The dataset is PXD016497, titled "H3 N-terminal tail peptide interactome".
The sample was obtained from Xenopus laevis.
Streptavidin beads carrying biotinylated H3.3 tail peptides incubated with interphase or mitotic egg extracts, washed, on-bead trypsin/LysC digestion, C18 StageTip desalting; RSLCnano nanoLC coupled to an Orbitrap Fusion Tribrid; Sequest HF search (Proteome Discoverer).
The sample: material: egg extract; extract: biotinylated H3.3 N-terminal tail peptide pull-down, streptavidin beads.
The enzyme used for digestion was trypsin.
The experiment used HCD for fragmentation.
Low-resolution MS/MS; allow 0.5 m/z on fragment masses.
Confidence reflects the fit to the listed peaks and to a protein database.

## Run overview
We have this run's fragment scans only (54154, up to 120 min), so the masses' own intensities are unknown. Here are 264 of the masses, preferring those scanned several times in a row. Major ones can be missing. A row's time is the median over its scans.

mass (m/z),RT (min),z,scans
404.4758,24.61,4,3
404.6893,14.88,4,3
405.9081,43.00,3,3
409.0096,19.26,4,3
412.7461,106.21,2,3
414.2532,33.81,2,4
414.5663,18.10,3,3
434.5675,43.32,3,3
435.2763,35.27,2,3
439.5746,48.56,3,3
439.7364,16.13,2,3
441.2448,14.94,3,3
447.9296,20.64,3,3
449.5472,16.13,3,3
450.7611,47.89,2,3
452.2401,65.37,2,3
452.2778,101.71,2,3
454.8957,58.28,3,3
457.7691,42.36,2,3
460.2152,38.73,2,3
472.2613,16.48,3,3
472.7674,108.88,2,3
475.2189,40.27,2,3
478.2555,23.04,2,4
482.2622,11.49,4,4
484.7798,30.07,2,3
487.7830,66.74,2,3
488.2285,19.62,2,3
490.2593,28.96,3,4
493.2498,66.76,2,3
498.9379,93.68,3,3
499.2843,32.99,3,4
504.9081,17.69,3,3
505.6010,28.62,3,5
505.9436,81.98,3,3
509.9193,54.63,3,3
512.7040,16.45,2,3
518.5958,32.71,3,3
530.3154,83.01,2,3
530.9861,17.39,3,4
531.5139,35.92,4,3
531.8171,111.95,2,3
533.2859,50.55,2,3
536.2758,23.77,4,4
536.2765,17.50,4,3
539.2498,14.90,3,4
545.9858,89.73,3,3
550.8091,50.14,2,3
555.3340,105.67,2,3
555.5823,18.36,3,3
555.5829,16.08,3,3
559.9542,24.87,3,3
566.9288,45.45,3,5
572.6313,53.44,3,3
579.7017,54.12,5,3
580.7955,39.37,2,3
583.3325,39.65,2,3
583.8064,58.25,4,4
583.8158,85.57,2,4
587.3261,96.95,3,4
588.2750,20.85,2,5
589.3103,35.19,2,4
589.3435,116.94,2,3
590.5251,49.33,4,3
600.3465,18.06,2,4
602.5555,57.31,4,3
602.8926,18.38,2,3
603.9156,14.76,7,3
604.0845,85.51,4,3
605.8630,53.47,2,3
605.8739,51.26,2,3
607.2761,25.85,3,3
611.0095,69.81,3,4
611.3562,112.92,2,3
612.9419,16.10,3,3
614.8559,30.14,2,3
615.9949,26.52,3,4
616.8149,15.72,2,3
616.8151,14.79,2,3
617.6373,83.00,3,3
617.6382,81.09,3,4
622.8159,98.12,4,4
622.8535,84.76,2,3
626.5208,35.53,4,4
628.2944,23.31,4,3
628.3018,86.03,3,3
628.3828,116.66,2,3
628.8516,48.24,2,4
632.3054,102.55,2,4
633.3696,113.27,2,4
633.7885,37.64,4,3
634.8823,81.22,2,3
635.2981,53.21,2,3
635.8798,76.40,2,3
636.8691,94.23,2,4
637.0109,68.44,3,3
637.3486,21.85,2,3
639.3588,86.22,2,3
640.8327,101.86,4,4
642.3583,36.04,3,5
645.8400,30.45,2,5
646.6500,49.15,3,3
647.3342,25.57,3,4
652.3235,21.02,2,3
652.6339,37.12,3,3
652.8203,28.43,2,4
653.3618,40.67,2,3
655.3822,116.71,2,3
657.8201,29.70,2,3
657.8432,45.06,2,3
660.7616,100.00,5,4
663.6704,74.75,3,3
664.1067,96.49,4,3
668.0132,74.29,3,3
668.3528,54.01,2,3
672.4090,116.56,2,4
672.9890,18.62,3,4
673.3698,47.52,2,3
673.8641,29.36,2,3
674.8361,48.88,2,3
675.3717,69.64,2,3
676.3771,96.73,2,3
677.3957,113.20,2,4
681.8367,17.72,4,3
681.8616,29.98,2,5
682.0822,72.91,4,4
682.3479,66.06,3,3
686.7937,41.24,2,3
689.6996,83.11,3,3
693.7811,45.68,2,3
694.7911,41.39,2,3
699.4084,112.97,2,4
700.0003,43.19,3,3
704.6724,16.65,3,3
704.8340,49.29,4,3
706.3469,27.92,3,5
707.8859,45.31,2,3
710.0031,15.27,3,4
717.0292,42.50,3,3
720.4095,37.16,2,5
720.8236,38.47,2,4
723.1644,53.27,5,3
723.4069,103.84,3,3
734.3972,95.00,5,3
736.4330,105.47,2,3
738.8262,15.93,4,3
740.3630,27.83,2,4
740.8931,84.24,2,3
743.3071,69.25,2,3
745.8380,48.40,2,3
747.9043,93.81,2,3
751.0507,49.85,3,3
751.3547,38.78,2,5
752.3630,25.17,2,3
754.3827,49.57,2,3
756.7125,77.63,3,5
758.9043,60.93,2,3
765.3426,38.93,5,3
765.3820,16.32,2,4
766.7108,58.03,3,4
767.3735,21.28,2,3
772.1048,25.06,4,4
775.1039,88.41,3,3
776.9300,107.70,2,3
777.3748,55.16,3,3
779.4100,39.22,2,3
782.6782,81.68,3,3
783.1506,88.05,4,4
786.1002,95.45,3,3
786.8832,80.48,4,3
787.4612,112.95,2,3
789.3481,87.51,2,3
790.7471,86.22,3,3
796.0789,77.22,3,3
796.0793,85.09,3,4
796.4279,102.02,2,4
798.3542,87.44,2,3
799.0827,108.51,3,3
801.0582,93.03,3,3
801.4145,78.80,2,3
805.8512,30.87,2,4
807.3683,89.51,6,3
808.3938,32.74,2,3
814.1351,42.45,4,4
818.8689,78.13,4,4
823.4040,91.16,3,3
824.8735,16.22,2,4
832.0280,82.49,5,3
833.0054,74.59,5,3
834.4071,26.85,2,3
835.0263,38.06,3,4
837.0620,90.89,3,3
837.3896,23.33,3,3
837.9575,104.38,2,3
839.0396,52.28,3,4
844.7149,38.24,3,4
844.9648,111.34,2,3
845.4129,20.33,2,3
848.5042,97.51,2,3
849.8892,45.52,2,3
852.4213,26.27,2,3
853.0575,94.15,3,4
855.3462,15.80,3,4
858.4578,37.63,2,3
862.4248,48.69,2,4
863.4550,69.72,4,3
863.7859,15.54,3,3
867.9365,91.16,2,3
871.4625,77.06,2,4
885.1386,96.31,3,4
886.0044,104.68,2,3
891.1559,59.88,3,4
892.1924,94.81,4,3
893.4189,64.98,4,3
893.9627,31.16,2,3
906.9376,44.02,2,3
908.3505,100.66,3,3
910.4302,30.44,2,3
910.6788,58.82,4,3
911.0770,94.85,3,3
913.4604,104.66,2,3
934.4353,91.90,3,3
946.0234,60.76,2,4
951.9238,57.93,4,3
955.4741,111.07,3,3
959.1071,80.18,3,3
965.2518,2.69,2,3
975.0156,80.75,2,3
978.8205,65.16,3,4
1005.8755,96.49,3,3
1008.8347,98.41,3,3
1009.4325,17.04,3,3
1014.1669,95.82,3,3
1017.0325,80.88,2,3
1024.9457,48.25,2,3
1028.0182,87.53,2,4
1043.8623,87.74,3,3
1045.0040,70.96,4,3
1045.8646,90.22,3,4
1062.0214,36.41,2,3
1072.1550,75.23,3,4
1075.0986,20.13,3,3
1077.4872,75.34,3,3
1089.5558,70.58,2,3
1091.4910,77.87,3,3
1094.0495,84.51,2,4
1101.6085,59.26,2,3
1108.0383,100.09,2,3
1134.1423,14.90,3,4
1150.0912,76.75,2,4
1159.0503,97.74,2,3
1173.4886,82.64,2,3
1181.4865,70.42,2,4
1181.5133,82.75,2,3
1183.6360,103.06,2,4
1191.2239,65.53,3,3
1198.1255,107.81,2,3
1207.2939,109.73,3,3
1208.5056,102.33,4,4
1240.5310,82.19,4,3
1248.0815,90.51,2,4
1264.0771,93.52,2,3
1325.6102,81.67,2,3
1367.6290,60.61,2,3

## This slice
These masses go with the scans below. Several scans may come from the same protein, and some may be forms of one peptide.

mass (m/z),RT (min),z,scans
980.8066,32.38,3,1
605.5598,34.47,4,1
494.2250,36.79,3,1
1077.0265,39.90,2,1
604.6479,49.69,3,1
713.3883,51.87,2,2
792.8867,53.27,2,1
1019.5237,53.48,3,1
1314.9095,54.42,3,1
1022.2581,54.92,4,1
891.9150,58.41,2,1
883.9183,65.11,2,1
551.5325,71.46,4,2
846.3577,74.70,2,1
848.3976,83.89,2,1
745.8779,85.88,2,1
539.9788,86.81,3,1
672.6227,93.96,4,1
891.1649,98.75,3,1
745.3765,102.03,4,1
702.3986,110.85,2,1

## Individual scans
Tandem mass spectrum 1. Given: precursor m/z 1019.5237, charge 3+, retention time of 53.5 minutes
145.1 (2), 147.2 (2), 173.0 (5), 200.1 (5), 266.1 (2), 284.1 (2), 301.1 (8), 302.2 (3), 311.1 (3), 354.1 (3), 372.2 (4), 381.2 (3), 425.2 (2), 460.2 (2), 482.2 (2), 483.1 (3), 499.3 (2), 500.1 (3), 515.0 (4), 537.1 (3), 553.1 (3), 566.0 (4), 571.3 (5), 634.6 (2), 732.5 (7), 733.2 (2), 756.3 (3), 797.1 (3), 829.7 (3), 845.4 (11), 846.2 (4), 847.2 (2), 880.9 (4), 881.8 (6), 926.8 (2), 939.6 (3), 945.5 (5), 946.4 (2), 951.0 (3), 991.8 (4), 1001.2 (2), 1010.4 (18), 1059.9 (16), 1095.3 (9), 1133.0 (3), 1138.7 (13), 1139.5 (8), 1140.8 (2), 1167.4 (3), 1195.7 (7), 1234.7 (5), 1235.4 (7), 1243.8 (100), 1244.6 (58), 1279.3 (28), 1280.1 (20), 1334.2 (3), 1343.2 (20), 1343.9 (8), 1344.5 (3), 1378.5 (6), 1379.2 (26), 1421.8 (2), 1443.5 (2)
Peak labels: 1243.8 y24^2+; 1279.3 y25^2+; 1343.2 y26^2+; 1010.4 y19^2+ or a11; 1059.9 y20^2+; 1138.7 y22^2+; 845.4 y16^2+; 1095.3 y21^2+; 301.1 b3; 732.5 y14^2+; 571.3 b6; 945.5 y18^2+; 173.0 b2; 1234.7 y24-18^2+; 372.2 b4; 880.9 y17^2+; 566.0 y11^2+; 354.1 b4-18; 1334.2 y26-18^2+; 500.1 b5; 939.6 b10; 1167.4 b12; 483.1 b5-17; 482.2 b5-18; 145.1 a2
First choice: TAQAQAPISAVEEAPEPVHTGGVYRPPGAR
P(correct): 0.99
From: Protein CDV3 homolog (XELAEV_18031133mg, A0A974HFC7)

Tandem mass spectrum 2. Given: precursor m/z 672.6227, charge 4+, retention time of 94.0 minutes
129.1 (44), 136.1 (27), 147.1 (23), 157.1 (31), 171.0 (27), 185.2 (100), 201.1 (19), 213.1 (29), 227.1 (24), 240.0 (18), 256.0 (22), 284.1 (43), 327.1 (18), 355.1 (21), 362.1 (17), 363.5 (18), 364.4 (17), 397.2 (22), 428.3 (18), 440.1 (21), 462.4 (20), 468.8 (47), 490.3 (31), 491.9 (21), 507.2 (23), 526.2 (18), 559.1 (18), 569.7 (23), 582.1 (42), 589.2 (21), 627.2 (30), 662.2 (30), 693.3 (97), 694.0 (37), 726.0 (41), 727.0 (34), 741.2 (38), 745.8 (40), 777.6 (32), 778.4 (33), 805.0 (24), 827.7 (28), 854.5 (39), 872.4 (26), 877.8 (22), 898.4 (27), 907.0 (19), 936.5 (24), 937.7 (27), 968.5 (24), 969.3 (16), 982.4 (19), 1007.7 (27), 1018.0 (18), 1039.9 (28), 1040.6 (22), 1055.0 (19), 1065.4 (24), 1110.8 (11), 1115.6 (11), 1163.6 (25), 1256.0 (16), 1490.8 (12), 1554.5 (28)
Peak labels: 185.2 b2; 693.3 y18^3+; 468.8 y8^2+; 284.1 b3; 582.1 y10^2+; 741.2 y20^3+; 777.6 y13^2+; 490.3 y4; 157.1 a2 or y1-18; 1039.9 y18^2+; 898.4 y15^2+; 936.5 y8; 1065.4 y9; 256.0 a3; 397.2 b4; 589.2 y5; 1110.8 y20^2+
First choice: AIVLAAAPGEKLPM(ox)FPEPLHVFAPR
P(correct): 0.99
From: DNA (cytosine-5)-methyltransferase (XELAEV_18018997mg, A0A974DF69)

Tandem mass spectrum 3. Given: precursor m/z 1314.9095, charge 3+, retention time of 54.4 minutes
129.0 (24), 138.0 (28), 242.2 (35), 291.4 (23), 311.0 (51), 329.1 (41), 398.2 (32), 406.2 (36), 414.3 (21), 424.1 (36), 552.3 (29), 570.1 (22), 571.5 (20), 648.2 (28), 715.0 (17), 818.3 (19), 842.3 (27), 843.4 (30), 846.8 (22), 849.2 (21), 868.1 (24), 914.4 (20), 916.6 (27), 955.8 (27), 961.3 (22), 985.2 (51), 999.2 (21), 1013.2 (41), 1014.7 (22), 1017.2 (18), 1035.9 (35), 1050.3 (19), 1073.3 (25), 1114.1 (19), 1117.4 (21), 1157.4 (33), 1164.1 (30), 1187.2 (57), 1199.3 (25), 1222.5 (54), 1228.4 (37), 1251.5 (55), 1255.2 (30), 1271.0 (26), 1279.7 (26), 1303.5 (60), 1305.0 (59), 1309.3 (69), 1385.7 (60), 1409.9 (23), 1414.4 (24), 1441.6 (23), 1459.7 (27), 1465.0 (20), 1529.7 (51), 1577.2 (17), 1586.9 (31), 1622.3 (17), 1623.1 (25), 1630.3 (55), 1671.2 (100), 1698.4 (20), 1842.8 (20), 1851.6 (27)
Peak labels: 1385.7 b12; 1187.2 b20^2+; 1251.5 b21^2+; 1630.3 y29^2+; 985.2 b17-18^2+; 1529.7 y27^2+; 329.1 b3; 406.2 y4; 242.2 b2; 1035.9 y19^2+; 1157.4 y21^2+; 1586.9 y28^2+; 552.3 b5-18; 1279.7 b22^2+; 129.0 y1-18; 1441.6 y14; 570.1 b5; 414.3 a4; 571.5 b10^2+; 1698.4 y16; 914.4 y17^2+; 1465.0 y26^2+
First choice: LQSLQISNEKEDDENENKEEQGADWEESGGFGSDK isolated at M+1
P(correct): 0.98
From: Protein CDV3 homolog (XELAEV_18031133mg, A0A974HFC7)

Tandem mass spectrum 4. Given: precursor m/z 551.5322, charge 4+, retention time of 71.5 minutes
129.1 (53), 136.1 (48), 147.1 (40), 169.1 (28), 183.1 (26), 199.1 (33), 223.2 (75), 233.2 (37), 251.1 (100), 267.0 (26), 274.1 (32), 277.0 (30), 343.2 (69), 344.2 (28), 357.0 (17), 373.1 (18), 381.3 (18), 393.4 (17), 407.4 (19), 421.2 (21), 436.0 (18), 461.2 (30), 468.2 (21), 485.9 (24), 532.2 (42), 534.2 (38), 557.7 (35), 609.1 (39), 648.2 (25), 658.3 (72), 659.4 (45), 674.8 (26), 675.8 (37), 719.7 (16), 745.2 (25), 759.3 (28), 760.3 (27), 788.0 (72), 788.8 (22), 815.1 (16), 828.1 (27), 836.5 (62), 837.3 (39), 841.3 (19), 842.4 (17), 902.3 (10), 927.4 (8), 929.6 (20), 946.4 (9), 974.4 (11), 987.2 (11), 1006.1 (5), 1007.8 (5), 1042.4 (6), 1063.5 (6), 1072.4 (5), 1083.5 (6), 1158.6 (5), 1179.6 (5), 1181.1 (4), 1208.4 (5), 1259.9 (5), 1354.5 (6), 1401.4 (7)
Peak labels: 251.1 b2; 223.2 a2; 788.0 y13^2+; 658.3 y10^2+; 836.5 y14^2+; 532.2 b5; 534.2 y4; 233.2 b2-18; 274.1 y2; 461.2 b4; 759.3 y12^2+; 648.2 y5; 745.2 y6; 841.3 y7-17; 373.1 y6^2+; 1006.1 b18-18^2+
First choice: HIPLAPGSDWRDLPNMEVR
P(correct): 0.99
From: DNA (cytosine-5)-methyltransferase (XELAEV_18018997mg, A0A974DF69)

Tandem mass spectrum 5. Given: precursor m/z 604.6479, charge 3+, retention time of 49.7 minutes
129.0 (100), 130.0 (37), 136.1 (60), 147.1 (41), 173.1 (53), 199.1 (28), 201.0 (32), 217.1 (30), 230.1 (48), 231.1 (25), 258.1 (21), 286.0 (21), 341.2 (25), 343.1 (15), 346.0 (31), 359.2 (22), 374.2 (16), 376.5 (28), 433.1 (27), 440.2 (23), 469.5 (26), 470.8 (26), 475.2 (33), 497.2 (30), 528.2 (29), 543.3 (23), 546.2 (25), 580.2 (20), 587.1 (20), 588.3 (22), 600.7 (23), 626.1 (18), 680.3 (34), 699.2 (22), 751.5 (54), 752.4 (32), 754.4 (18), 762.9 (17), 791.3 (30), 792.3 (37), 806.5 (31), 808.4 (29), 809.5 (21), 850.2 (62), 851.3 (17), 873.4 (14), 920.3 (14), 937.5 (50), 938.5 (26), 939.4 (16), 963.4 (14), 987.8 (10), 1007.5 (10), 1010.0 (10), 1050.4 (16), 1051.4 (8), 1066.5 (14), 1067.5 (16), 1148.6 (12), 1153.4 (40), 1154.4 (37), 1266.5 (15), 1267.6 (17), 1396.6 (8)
Peak labels: 129.0 y1-18; 850.2 y15^2+; 136.1 imm. Y; 751.5 y6; 173.1 a2; 937.5 y8; 147.1 y1; 1153.4 y10; 1154.4 y10 M+1; 475.2 y4; 752.4 y6 M+1; 201.0 b2; 806.5 y14^2+; 808.4 y7; 528.2 b5-18; 376.5 y6^2+; 469.5 y8^2+; 938.5 y8 M+1; 546.2 b5; 588.3 y5; 762.9 y13^2+; 374.2 y3; 1266.5 y11; 1066.5 y9
First choice: LSSEELSEEGYLTKVK
P(correct): 0.99
From: DNA (cytosine-5)-methyltransferase (XELAEV_18018997mg, A0A974DF69)

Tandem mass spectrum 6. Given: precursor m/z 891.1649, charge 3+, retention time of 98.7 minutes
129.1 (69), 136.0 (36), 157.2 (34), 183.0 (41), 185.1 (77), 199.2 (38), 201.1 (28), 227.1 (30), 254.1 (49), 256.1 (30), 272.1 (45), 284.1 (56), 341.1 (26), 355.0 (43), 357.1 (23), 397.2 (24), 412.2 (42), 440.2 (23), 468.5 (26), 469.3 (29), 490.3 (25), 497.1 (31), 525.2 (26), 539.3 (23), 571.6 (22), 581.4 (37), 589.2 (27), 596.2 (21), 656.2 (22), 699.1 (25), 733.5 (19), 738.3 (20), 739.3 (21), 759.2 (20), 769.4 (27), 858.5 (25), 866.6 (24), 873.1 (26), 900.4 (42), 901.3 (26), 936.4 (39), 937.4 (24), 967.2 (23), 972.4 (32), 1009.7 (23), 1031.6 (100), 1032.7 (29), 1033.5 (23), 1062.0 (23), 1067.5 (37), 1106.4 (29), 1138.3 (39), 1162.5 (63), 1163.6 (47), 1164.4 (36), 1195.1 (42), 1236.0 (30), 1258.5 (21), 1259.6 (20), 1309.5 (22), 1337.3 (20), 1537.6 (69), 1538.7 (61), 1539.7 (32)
Compared with scan 2, the neutral mass is about 15.99 Da lighter. The peaks in common include scan 2's b2, b3, b4, y4, y5 and y8. Moved by the same mass, divided by the ion's charge: scan 2's y13^2+ to 769.4, y18^2+ to 1031.6.
Peak labels: 1031.6 y18^2+; 185.1 b2; 1537.6 y13; 1162.5 y10; 1538.7 y13 M+1; 284.1 b3; 254.1 y2-18; 1163.6 y10 M+1; 272.1 y2; 1195.1 y22^2+; 936.4 y8; 1138.3 y21^2+; 199.2 b4^2+; 1067.5 y19^2+; 157.2 a2; 256.1 a3; 589.2 y5; 769.4 y13^2+; 490.3 y4; 937.4 y8 M+1; 397.2 b4; 440.2 a5; 539.3 b6; 1309.5 y11; 759.2 y21^3+
First choice: AIVLAAAPGEKLPMFPEPLHVFAPR
P(correct): 0.99
From: DNA (cytosine-5)-methyltransferase (XELAEV_18018997mg, A0A974DF69)

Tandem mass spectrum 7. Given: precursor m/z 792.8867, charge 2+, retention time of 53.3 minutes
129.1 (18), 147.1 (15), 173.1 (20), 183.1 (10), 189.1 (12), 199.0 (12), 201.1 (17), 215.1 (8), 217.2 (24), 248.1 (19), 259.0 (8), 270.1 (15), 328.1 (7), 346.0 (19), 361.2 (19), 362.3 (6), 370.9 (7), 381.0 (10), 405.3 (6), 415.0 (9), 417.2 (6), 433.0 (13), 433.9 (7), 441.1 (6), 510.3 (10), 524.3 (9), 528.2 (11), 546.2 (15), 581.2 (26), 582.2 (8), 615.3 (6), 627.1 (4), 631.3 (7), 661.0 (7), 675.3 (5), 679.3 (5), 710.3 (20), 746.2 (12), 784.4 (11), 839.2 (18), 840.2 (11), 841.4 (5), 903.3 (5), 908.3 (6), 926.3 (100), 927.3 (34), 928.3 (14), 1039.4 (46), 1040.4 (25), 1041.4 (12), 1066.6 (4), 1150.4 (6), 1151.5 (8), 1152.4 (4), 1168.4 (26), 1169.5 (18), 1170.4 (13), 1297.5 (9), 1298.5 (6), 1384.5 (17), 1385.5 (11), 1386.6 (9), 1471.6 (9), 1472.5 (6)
Relative to scan 5, the neutral mass is about 227.16 Da lighter. Shared peaks include that scan's b2, b5 and y1. Shifted by that mass: scan 5's y4 to 248.1 (y2 here), y5 to 361.2 (y3 here), y6 to 524.3 (y4 here), y7 to 581.2 (y5 here), y8 to 710.3 (y6 here).
Peak labels: 926.3 y8; 1039.4 y9; 927.3 y8 M+1; 1168.4 y10; 581.2 y5; 1040.4 y9 M+1; 710.3 y6; 173.1 a2; 248.1 y2; 361.2 y3; 839.2 y7; 1169.5 y10 M+1; 129.1 y1-18; 201.1 b2; 1384.5 y12; 546.2 b5; 147.1 y1; 270.1 b3-18; 746.2 b7; 528.2 b5-18; 840.2 y7 M+1; 1385.5 y12 M+1; 183.1 b2-18; 1471.6 y13; 1297.5 y11; 524.3 y4; 1151.5 y10-17; 582.2 y5 M+1; 631.3 a6; 417.2 b4; 908.3 y8-18; 1472.5 y13 M+1; 1298.5 y11 M+1; 1150.4 y10-18; 362.3 y3 M+1; 1152.4 y10-17 M+1
First choice: LSSEELSEEGYLTK
P(correct): 0.99
From: DNA (cytosine-5)-methyltransferase (XELAEV_18018997mg, A0A974DF69)

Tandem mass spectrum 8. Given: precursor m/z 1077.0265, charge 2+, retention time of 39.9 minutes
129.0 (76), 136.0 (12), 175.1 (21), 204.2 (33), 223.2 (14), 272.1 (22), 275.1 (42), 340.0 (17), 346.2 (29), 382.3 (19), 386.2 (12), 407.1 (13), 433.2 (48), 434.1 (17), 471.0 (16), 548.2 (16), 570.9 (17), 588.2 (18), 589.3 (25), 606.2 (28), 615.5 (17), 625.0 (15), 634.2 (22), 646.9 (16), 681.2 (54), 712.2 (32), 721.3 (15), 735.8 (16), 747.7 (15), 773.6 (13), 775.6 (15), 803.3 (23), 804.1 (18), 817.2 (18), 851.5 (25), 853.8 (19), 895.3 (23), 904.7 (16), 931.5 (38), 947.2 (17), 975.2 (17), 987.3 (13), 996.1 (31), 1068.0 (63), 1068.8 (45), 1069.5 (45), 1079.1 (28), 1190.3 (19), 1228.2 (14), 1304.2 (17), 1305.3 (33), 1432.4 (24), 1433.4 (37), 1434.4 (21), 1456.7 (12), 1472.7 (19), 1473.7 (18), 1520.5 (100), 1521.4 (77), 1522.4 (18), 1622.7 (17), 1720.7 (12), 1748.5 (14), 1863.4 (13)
Peak labels: 129.0 y1-18; 1068.0 prec-18^2+; 681.2 b7; 433.2 y5; 1069.5 y11; 275.1 y3; 204.2 y2; 346.2 y4; 851.5 y9-18; 382.3 b4; 1472.7 y16; 1473.7 y16 M+1; 434.1 y5 M+1; 548.2 b6-18; 721.3 b8-17; 136.0 imm. Y; 1720.7 b18
First choice: GPARPSDGATSSSLSSYVSAAGK
P(correct): 0.90
From: Protein CDV3 homolog (XELAEV_18031133mg, A0A974HFC7)

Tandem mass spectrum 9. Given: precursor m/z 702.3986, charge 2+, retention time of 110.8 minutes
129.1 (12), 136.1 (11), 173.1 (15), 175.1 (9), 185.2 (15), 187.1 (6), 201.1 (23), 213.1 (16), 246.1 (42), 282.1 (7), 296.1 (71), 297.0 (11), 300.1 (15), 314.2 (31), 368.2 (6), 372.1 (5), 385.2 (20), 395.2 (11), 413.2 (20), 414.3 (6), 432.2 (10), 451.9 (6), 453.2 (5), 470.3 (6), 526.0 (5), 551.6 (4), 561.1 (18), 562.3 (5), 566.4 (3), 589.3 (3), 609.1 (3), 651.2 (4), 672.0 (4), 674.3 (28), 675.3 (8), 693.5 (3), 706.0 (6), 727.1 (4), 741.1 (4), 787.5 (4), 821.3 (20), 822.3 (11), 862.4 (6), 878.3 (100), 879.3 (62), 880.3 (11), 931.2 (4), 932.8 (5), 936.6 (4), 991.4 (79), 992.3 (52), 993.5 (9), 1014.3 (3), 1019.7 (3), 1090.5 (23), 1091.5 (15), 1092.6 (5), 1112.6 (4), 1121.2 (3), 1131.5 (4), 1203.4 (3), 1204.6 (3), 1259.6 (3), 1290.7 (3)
Peak labels: 878.3 y8; 991.4 y9; 296.1 b3-18; 879.3 y8 M+1; 992.3 y9 M+1; 246.1 y2; 314.2 b3; 674.3 y6; 1090.5 y10; 201.1 b2; 385.2 a4; 413.2 b4; 821.3 y7; 561.1 y5; 1091.5 y10 M+1; 173.1 a2; 395.2 b4-18; 822.3 y7 M+1; 432.2 y4; 175.1 y1; 675.3 y6 M+1; 414.3 b4 M+1; 693.5 prec-18^2+; 1203.4 y11; 1204.6 y11 M+1; 1290.7 y12
First choice: LSLVLGFLEADAR
P(correct): 0.99
From: DNA (cytosine-5)-methyltransferase (XELAEV_18018997mg, A0A974DF69)

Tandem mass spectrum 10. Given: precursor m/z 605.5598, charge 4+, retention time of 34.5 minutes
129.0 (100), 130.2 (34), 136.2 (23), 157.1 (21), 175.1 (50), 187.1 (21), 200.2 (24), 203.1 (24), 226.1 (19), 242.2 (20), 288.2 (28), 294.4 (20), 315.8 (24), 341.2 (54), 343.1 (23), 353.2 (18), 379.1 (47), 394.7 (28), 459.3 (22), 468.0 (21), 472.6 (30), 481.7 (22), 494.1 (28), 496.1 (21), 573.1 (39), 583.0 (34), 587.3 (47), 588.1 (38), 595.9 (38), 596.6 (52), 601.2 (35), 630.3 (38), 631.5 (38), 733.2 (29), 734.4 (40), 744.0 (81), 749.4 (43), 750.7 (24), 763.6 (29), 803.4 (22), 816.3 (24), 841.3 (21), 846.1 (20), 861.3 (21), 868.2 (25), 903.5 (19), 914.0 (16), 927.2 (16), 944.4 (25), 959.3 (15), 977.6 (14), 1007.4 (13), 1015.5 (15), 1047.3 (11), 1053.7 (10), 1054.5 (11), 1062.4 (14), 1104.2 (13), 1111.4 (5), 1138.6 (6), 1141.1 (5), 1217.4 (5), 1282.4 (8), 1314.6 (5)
Peak labels: no assignments
First choice: none found

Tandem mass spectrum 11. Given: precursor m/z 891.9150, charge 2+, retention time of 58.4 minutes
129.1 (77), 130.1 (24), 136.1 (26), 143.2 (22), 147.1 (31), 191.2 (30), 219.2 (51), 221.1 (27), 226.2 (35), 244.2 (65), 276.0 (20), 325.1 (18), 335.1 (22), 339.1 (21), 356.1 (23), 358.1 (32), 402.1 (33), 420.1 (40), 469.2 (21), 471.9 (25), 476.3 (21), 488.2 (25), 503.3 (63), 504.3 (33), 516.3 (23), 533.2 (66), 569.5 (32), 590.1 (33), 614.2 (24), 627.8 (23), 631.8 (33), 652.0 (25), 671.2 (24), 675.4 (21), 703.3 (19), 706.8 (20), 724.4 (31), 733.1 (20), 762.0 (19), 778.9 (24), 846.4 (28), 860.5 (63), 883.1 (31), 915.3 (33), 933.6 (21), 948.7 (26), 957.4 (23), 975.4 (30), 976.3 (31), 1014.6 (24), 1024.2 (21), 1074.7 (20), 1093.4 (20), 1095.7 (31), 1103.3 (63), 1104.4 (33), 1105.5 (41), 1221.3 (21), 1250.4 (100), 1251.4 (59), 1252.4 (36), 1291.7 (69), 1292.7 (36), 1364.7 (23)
Peak labels: 1250.4 y12; 129.1 y1-18; 533.2 b5; 503.3 y5; 1103.3 y11; 1251.4 y12 M+1; 420.1 b4; 402.1 b4-18; 1104.4 y11 M+1; 147.1 y1; 883.1 prec-18^2+; 975.4 y9; 488.2 y9^2+; 614.2 y6-18; 957.4 y9-18; 335.1 y3
First choice: M(ox)ASNIFGAVEDEPASTK
P(correct): 0.98
From: HN1 protein (XELAEV_18044054mg, A0A974H3G8)

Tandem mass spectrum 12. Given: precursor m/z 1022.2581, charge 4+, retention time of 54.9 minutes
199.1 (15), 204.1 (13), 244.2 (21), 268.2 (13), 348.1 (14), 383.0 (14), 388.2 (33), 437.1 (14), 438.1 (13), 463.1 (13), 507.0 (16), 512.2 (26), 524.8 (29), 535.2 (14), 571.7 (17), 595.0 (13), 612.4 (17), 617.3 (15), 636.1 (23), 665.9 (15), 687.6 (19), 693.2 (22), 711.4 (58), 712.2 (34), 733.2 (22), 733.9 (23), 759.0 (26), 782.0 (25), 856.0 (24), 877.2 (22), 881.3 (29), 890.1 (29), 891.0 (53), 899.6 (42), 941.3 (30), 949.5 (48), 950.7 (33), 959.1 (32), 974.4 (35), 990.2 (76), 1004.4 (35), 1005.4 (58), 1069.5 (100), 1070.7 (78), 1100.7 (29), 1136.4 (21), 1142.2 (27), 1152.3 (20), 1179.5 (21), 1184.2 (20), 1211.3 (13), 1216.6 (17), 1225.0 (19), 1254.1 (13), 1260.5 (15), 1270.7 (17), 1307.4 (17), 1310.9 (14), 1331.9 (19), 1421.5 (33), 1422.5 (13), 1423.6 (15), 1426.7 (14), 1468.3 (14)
Peak labels: 1069.5 b19^2+; 711.4 y7; 1005.4 b18^2+; 899.6 b16^2+; 974.4 y19^2+; 712.2 y7 M+1; 388.2 y4; 1421.5 y14; 959.1 b26^3+; 881.3 y9; 512.2 b5; 856.0 b15^2+; 1225.0 b22^2+; 1307.4 y13-17; 617.3 b11^2+; 383.0 b4; 1426.7 y27^2+; 204.1 y2; 1422.5 y14 M+1
First choice: SSAHEIKDLHDNFTDSVLQPTISQPNQNSVAVSHPSGK isolated at M+1
P(correct): 0.90
From: Phosphatidylinositol-binding clathrin assembly protein (XELAEV_18042100mg, A0A974C4L6)

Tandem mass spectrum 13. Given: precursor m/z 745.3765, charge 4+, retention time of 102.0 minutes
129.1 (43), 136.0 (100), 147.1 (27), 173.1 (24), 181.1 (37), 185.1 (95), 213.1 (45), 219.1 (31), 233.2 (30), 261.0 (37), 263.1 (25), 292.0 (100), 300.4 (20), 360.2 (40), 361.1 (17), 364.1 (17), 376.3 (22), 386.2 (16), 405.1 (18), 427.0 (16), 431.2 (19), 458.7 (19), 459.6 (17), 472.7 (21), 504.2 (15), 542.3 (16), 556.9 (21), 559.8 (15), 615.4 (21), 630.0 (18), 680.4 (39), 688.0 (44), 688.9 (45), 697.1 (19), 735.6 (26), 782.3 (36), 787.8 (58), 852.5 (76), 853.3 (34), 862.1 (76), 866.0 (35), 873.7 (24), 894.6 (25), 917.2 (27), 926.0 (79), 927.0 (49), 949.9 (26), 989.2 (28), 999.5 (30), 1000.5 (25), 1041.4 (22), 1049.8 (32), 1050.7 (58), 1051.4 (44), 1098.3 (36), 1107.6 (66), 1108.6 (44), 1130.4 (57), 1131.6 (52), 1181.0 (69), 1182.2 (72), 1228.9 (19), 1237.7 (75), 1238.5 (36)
Peak labels: 136.0 imm. Y; 185.1 a2; 926.0 y16^2+; 852.5 y15^2+; 1237.7 y21^2+; 1181.0 y20^2+; 1107.6 y19^2+; 787.8 y20^3+; 213.1 b2; 129.1 y1-18; 680.4 y12^2+; 1049.8 y18^2+; 999.5 y17^2+; 147.1 y1; 735.6 y13-18^2+; 376.3 b3; 431.2 y4; 542.3 y5-18; 504.2 b4
First choice: LVYQIFDTFFSEQIEKDADKENGIK isolated at M+1
P(correct): 0.99
From: a variant or close relative of DNA (cytosine-5)-methyltransferase (XELAEV_18018997mg, A0A974DF69)

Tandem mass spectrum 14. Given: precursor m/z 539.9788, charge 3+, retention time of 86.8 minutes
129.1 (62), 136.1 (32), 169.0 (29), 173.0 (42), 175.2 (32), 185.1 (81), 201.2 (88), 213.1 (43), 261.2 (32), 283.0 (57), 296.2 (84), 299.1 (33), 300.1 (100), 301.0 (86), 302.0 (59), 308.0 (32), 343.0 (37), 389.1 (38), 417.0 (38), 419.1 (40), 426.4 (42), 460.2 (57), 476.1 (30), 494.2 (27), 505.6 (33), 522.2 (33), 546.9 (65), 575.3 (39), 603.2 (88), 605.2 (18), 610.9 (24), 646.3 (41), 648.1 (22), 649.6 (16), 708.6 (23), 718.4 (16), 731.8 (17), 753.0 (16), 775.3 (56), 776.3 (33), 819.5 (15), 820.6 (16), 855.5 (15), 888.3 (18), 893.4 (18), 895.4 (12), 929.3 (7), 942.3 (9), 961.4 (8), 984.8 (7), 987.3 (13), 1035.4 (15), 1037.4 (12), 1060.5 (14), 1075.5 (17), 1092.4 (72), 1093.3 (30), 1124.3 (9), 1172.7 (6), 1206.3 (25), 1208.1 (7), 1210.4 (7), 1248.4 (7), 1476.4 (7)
Peak labels: 603.2 y11^2+; 201.2 b2; 1092.4 y10; 546.9 y10^2+; 129.1 y1-18; 460.2 y4; 775.3 y7; 173.0 a2; 646.3 y6; 575.3 y5; 389.1 y3; 776.3 y7 M+1; 522.2 b10^2+; 261.2 y2; 1093.3 y10 M+1; 888.3 y8; 1075.5 y10-17; 753.0 y14^2+; 1035.4 y9
First choice: LSLVLGFLEADAKNK
P(correct): 0.99
From: a variant or close relative of DNA (cytosine-5)-methyltransferase (XELAEV_18018997mg, A0A974DF69)

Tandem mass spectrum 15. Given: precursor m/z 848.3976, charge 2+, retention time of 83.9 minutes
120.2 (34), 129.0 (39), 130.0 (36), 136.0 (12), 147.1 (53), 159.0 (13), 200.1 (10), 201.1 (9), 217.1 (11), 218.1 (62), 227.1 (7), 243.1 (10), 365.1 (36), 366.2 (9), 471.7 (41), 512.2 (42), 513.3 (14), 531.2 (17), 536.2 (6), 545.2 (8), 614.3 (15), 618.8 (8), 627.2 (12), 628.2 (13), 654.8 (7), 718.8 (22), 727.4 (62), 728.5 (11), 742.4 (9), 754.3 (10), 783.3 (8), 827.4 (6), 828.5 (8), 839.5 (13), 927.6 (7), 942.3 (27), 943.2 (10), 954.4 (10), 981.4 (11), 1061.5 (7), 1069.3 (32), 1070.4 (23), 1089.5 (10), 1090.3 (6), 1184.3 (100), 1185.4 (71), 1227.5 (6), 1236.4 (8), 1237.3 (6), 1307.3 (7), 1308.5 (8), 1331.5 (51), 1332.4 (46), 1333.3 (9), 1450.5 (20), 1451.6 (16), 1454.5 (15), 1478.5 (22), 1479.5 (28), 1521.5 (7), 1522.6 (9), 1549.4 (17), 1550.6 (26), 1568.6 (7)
Peak labels: 1184.3 b10; 1185.4 b10 M+1; 727.4 y12^2+; 218.1 y2; 147.1 y1; 1331.5 b11; 1332.4 b11 M+1; 512.2 y4; 471.7 y8^2+; 129.0 y1-18; 365.1 y3; 1069.3 b9; 942.3 y8; 1070.4 b9 M+1; 1478.5 b12; 1450.5 a12; 1549.4 b13; 614.3 y10^2+; 513.3 y4 M+1; 839.5 prec-18^2+; 627.2 y5; 243.1 b2; 200.1 y2-18; 754.3 b6; 954.4 b8; 943.2 y8 M+1; 366.2 y3 M+1; 742.4 y6; 1521.5 a13; 1227.5 y10
First choice: (ac)-AEPEERSLDDFFAK
P(correct): 0.99
From: Protein CDV3 homolog (XELAEV_18031133mg, A0A974HFC7)

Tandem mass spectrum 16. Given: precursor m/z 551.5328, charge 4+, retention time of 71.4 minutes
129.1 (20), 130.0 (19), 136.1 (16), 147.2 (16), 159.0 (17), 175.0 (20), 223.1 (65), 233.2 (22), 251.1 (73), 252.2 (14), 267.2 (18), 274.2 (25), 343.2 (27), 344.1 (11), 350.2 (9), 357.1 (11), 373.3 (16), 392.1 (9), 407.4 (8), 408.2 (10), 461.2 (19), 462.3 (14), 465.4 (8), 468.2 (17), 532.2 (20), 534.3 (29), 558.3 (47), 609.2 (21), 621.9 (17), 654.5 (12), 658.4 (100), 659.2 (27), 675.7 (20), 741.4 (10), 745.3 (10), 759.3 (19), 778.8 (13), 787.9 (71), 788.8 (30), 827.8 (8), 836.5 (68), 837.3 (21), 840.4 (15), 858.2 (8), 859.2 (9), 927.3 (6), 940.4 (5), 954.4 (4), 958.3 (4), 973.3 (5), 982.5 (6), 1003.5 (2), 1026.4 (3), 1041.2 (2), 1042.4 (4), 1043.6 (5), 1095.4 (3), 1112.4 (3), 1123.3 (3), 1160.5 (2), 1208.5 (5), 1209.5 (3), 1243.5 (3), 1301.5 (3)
The same precursor as scan 4 and at about the same time. Recurring here: that scan's y2, y4, y6, y6^2+, y10^2+, y12^2+, y13^2+ and y14^2+.
Peak labels: 658.4 y10^2+; 251.1 b2; 787.9 y13^2+; 836.5 y14^2+; 223.1 a2; 558.3 y14^3+; 534.3 y4; 274.2 y2; 233.2 b2-18; 532.2 b5; 175.0 y1; 759.3 y12^2+; 461.2 b4; 159.0 imm. W; 373.3 y6^2+; 840.4 y7-18; 778.8 b14^2+ or y13-18^2+; 745.3 y6; 858.2 y7; 973.3 y8; 1112.4 y9-17
First choice: HIPLAPGSDWRDLPNMEVR
P(correct): 0.99
From: DNA (cytosine-5)-methyltransferase (XELAEV_18018997mg, A0A974DF69)

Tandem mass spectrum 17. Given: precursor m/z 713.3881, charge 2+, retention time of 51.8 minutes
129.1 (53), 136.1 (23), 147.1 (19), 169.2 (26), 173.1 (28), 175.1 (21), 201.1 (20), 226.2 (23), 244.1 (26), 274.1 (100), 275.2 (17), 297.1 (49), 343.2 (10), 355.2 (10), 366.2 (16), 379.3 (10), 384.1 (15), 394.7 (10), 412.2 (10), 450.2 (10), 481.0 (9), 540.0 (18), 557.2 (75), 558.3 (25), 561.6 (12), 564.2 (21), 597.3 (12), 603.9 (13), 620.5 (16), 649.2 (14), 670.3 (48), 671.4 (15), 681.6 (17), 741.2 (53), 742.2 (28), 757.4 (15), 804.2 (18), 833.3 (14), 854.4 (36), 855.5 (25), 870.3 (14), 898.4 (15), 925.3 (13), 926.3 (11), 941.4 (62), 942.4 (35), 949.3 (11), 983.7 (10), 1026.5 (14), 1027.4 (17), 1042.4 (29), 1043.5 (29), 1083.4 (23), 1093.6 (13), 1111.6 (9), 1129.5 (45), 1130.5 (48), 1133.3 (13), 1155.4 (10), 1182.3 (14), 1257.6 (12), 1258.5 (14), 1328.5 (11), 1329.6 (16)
Peak labels: 274.1 y2; 557.2 y5; 941.4 y9; 741.2 y7; 297.1 b3; 670.3 y6; 1129.5 y11; 854.4 y8; 942.4 y9 M+1; 1042.4 y10; 742.2 y7 M+1; 558.3 y5 M+1; 855.5 y8 M+1; 175.1 y1; 366.2 b4-18; 671.4 y6 M+1; 384.1 b4; 1257.6 y12; 1328.5 y13
First choice: PAQSTSLALPADVR
P(correct): 0.99
From: DNA (cytosine-5)-methyltransferase (XELAEV_18018997mg, A0A974DF69)

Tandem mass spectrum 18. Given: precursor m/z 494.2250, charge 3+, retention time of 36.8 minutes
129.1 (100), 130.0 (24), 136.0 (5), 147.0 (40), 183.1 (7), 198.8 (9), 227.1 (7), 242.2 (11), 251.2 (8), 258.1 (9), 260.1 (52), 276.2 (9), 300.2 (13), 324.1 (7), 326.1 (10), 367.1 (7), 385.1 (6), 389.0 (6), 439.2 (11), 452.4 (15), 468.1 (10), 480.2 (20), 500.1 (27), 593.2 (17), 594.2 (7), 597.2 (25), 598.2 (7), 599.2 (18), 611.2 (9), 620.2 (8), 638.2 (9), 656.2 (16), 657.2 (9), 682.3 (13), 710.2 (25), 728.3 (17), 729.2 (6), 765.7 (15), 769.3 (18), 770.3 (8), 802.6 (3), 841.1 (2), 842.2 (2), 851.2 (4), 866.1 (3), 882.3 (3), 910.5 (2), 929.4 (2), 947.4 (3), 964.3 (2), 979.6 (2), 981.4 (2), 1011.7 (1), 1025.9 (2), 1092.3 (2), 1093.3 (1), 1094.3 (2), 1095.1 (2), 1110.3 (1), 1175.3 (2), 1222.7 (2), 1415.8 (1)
Peak labels: no assignments
First choice: unknown

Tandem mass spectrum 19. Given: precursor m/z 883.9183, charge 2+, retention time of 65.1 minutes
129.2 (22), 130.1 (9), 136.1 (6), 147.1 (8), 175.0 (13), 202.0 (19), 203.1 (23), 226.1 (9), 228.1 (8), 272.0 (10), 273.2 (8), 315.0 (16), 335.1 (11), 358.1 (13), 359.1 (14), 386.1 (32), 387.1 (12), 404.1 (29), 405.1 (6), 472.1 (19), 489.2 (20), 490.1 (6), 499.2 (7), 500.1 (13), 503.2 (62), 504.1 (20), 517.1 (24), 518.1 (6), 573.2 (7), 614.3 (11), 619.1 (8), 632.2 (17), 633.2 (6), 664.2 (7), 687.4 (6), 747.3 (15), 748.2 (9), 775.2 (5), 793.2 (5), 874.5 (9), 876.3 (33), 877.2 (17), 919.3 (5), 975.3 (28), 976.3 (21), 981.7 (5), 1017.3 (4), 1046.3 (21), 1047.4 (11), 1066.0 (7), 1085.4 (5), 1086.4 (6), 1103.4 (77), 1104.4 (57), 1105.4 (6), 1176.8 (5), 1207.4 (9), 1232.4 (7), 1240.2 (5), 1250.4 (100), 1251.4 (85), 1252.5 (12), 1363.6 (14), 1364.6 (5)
Relative to scan 11, this peptide measures about 15.99 Da lighter. Shared peaks include scan 11's y1, y3, y5, y9, y11 and y12. Shifted by that mass: that scan's b4 to 404.1, b5 to 517.1.
Peak labels: 1250.4 y12; 1251.4 y12 M+1; 1103.4 y11; 503.2 y5; 1104.4 y11 M+1; 876.3 y8; 386.1 b4-18; 404.1 b4; 975.3 y9; 517.1 b5; 203.1 b2; 976.3 y9 M+1; 1046.3 y10; 489.2 a5; 504.1 y5 M+1; 877.2 y8 M+1; 632.2 y6; 747.3 y7; 1363.6 y13; 500.1 b5-17; 175.0 a2; 1047.4 y10 M+1; 335.1 y3; 614.3 y6-18; 272.0 b3-18; 748.2 y7 M+1; 147.1 y1; 1232.4 y12-18; 664.2 b6; 499.2 b5-18; 633.2 y6 M+1; 405.1 b4 M+1; 518.1 b5 M+1; 1086.4 y11-17; 1085.4 y11-18; 1364.6 y13 M+1; 775.2 b8-17
First choice: MASNIFGAVEDEPASTK
P(correct): 0.99
From: HN1 protein (XELAEV_18044054mg, A0A974H3G8)

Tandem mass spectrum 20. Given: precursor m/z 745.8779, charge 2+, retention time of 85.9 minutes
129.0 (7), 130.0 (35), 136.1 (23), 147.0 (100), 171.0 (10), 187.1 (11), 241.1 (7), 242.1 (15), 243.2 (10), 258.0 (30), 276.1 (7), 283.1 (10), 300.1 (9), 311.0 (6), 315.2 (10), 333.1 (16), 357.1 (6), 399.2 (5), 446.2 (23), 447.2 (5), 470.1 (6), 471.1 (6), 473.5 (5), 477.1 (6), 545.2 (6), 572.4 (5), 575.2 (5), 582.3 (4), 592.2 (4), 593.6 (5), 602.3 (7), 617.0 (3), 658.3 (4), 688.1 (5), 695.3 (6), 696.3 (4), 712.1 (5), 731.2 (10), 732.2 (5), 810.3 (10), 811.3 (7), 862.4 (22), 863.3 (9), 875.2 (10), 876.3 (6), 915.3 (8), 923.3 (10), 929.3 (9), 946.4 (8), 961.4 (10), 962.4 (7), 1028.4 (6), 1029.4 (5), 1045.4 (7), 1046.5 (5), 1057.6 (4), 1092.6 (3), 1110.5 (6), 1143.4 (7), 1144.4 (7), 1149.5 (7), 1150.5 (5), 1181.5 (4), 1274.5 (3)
Peak labels: 147.0 y1; 130.0 y1-17 or y2-17^2+; 258.0 y2-18; 446.2 y4; 136.1 imm. Y; 333.1 y3; 242.1 b2; 875.2 b7; 315.2 y3-18; 929.3 b8-17; 946.4 b8; 1045.4 b9; 129.0 y1-18; 276.1 y2; 545.2 y5; 695.3 b6-17; 876.3 b7 M+1; 470.1 b4; 1028.4 b9-17; 447.2 y4 M+1; 1046.5 b9 M+1; 1029.4 b9-17 M+1
First choice: LQLDNQYAVLGEQ
P(correct): 0.99
From: Protein CDV3 homolog (XELAEV_18031133mg, A0A974HFC7)

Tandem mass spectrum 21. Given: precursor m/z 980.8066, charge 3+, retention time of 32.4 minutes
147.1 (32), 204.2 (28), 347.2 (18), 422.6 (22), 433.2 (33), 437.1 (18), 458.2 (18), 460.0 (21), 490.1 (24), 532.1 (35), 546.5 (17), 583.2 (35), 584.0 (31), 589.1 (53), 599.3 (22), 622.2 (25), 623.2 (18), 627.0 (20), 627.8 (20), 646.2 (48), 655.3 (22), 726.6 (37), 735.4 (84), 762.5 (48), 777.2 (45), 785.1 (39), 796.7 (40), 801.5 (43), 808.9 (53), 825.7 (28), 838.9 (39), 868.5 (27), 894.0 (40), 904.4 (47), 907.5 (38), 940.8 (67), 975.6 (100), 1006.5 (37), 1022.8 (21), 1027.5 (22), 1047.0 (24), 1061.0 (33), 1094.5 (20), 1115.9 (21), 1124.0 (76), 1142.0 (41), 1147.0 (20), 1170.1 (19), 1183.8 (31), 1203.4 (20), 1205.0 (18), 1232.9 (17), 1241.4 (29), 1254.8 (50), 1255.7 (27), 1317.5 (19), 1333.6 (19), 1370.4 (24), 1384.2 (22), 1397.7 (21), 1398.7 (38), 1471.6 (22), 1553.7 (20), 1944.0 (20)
Peak labels: 1124.0 b26^2+; 1254.8 b28^2+; 532.1 y6; 433.2 y5; 147.1 y1; 204.2 y2; 1370.4 y30^2+; 1027.5 b24-18^2+; 1397.7 b32^2+ or y15-18; 1333.6 b30^2+; 1205.0 b27^2+
First choice: GGSGSAAGSRGPARPSDGATSSSLSSYVSAAGK
P(correct): 0.90
From: Protein CDV3 homolog (XELAEV_18031133mg, A0A974HFC7)

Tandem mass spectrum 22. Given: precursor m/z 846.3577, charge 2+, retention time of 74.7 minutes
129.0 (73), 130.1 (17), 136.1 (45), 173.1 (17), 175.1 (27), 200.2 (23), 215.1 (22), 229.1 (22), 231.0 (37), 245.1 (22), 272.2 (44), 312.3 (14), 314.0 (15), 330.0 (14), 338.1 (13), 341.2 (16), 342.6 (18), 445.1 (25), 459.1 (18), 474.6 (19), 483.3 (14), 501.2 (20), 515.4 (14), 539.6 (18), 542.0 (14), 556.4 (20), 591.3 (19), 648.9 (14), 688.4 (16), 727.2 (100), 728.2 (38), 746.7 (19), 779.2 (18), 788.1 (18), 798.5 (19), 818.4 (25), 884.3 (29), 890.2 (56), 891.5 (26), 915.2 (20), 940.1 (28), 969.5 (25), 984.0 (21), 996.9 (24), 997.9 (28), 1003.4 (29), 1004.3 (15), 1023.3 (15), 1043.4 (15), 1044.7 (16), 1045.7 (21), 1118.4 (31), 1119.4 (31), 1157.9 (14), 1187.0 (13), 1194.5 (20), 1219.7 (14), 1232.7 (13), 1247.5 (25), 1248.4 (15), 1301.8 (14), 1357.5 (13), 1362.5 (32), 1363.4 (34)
Peak labels: 727.2 y5; 890.2 y6; 136.1 imm. Y; 728.2 y5 M+1; 231.0 b2; 1363.4 y10 M+1; 1362.5 y10; 1118.4 y8; 1003.4 y7; 175.1 y1; 1247.5 y9; 445.1 b4; 501.2 y3; 1004.3 y7 M+1; 1248.4 y9 M+1; 330.0 b3; 338.1 y2
First choice: DDVDEDLYPEYYR
P(correct): 0.99
From: DNA (cytosine-5)-methyltransferase (XELAEV_18018997mg, A0A974DF69)

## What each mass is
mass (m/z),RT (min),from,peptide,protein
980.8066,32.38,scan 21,GGSGSAAGSRGPARPSDGATSSSLSSYVSAAGK,Protein CDV3 homolog (A0A974HFC7)
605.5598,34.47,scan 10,unlabelled,-
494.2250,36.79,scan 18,unlabelled,-
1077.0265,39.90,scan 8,GPARPSDGATSSSLSSYVSAAGK,Protein CDV3 homolog (A0A974HFC7)
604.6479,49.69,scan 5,LSSEELSEEGYLTKVK,DNA (cytosine-5)-methyltransferase (A0A974DF69)
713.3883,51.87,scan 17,PAQSTSLALPADVR,DNA (cytosine-5)-methyltransferase (A0A974DF69)
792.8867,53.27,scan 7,LSSEELSEEGYLTK,DNA (cytosine-5)-methyltransferase (A0A974DF69)
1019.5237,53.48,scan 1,TAQAQAPISAVEEAPEPVHTGGVYRPPGAR,Protein CDV3 homolog (A0A974HFC7)
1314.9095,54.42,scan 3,LQSLQISNEKEDDENENKEEQGADWEESGGFGSDK isolated at M+1,Protein CDV3 homolog (A0A974HFC7)
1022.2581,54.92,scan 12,SSAHEIKDLHDNFTDSVLQPTISQPNQNSVAVSHPSGK isolated at M+1,Phosphatidylinositol-binding clathrin assembly protein (A0A974C4L6)
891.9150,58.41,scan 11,M(ox)ASNIFGAVEDEPASTK,HN1 protein (A0A974H3G8)
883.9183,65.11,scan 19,MASNIFGAVEDEPASTK,HN1 protein (A0A974H3G8)
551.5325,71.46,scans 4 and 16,HIPLAPGSDWRDLPNMEVR,DNA (cytosine-5)-methyltransferase (A0A974DF69)
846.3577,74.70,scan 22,DDVDEDLYPEYYR,DNA (cytosine-5)-methyltransferase (A0A974DF69)
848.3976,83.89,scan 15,(ac)-AEPEERSLDDFFAK,Protein CDV3 homolog (A0A974HFC7)
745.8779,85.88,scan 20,LQLDNQYAVLGEQ,Protein CDV3 homolog (A0A974HFC7)
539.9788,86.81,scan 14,LSLVLGFLEADAKNK,a variant or close relative of DNA (cytosine-5)-methyltransferase (A0A974DF69)
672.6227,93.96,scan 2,AIVLAAAPGEKLPM(ox)FPEPLHVFAPR,DNA (cytosine-5)-methyltransferase (A0A974DF69)
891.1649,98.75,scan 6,AIVLAAAPGEKLPMFPEPLHVFAPR,DNA (cytosine-5)-methyltransferase (A0A974DF69)
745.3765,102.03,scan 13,LVYQIFDTFFSEQIEKDADKENGIK isolated at M+1,a variant or close relative of DNA (cytosine-5)-methyltransferase (A0A974DF69)
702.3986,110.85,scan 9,LSLVLGFLEADAR,DNA (cytosine-5)-methyltransferase (A0A974DF69)

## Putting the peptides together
- Scans 1, 3, 8, 15, 20 and 21: 6 peptides of Protein CDV3 homolog (XELAEV_18031133mg, A0A974HFC7). These scans cover residues 2-15, 25-57, 96-130, 138-167 and 230-242 of its 242 residues.
- Scans 2, 4, 5, 6, 7, 9, 13, 14, 16, 17 and 22: 9 peptides of DNA (cytosine-5)-methyltransferase (XELAEV_18018997mg, A0A974DF69) or of its close relatives.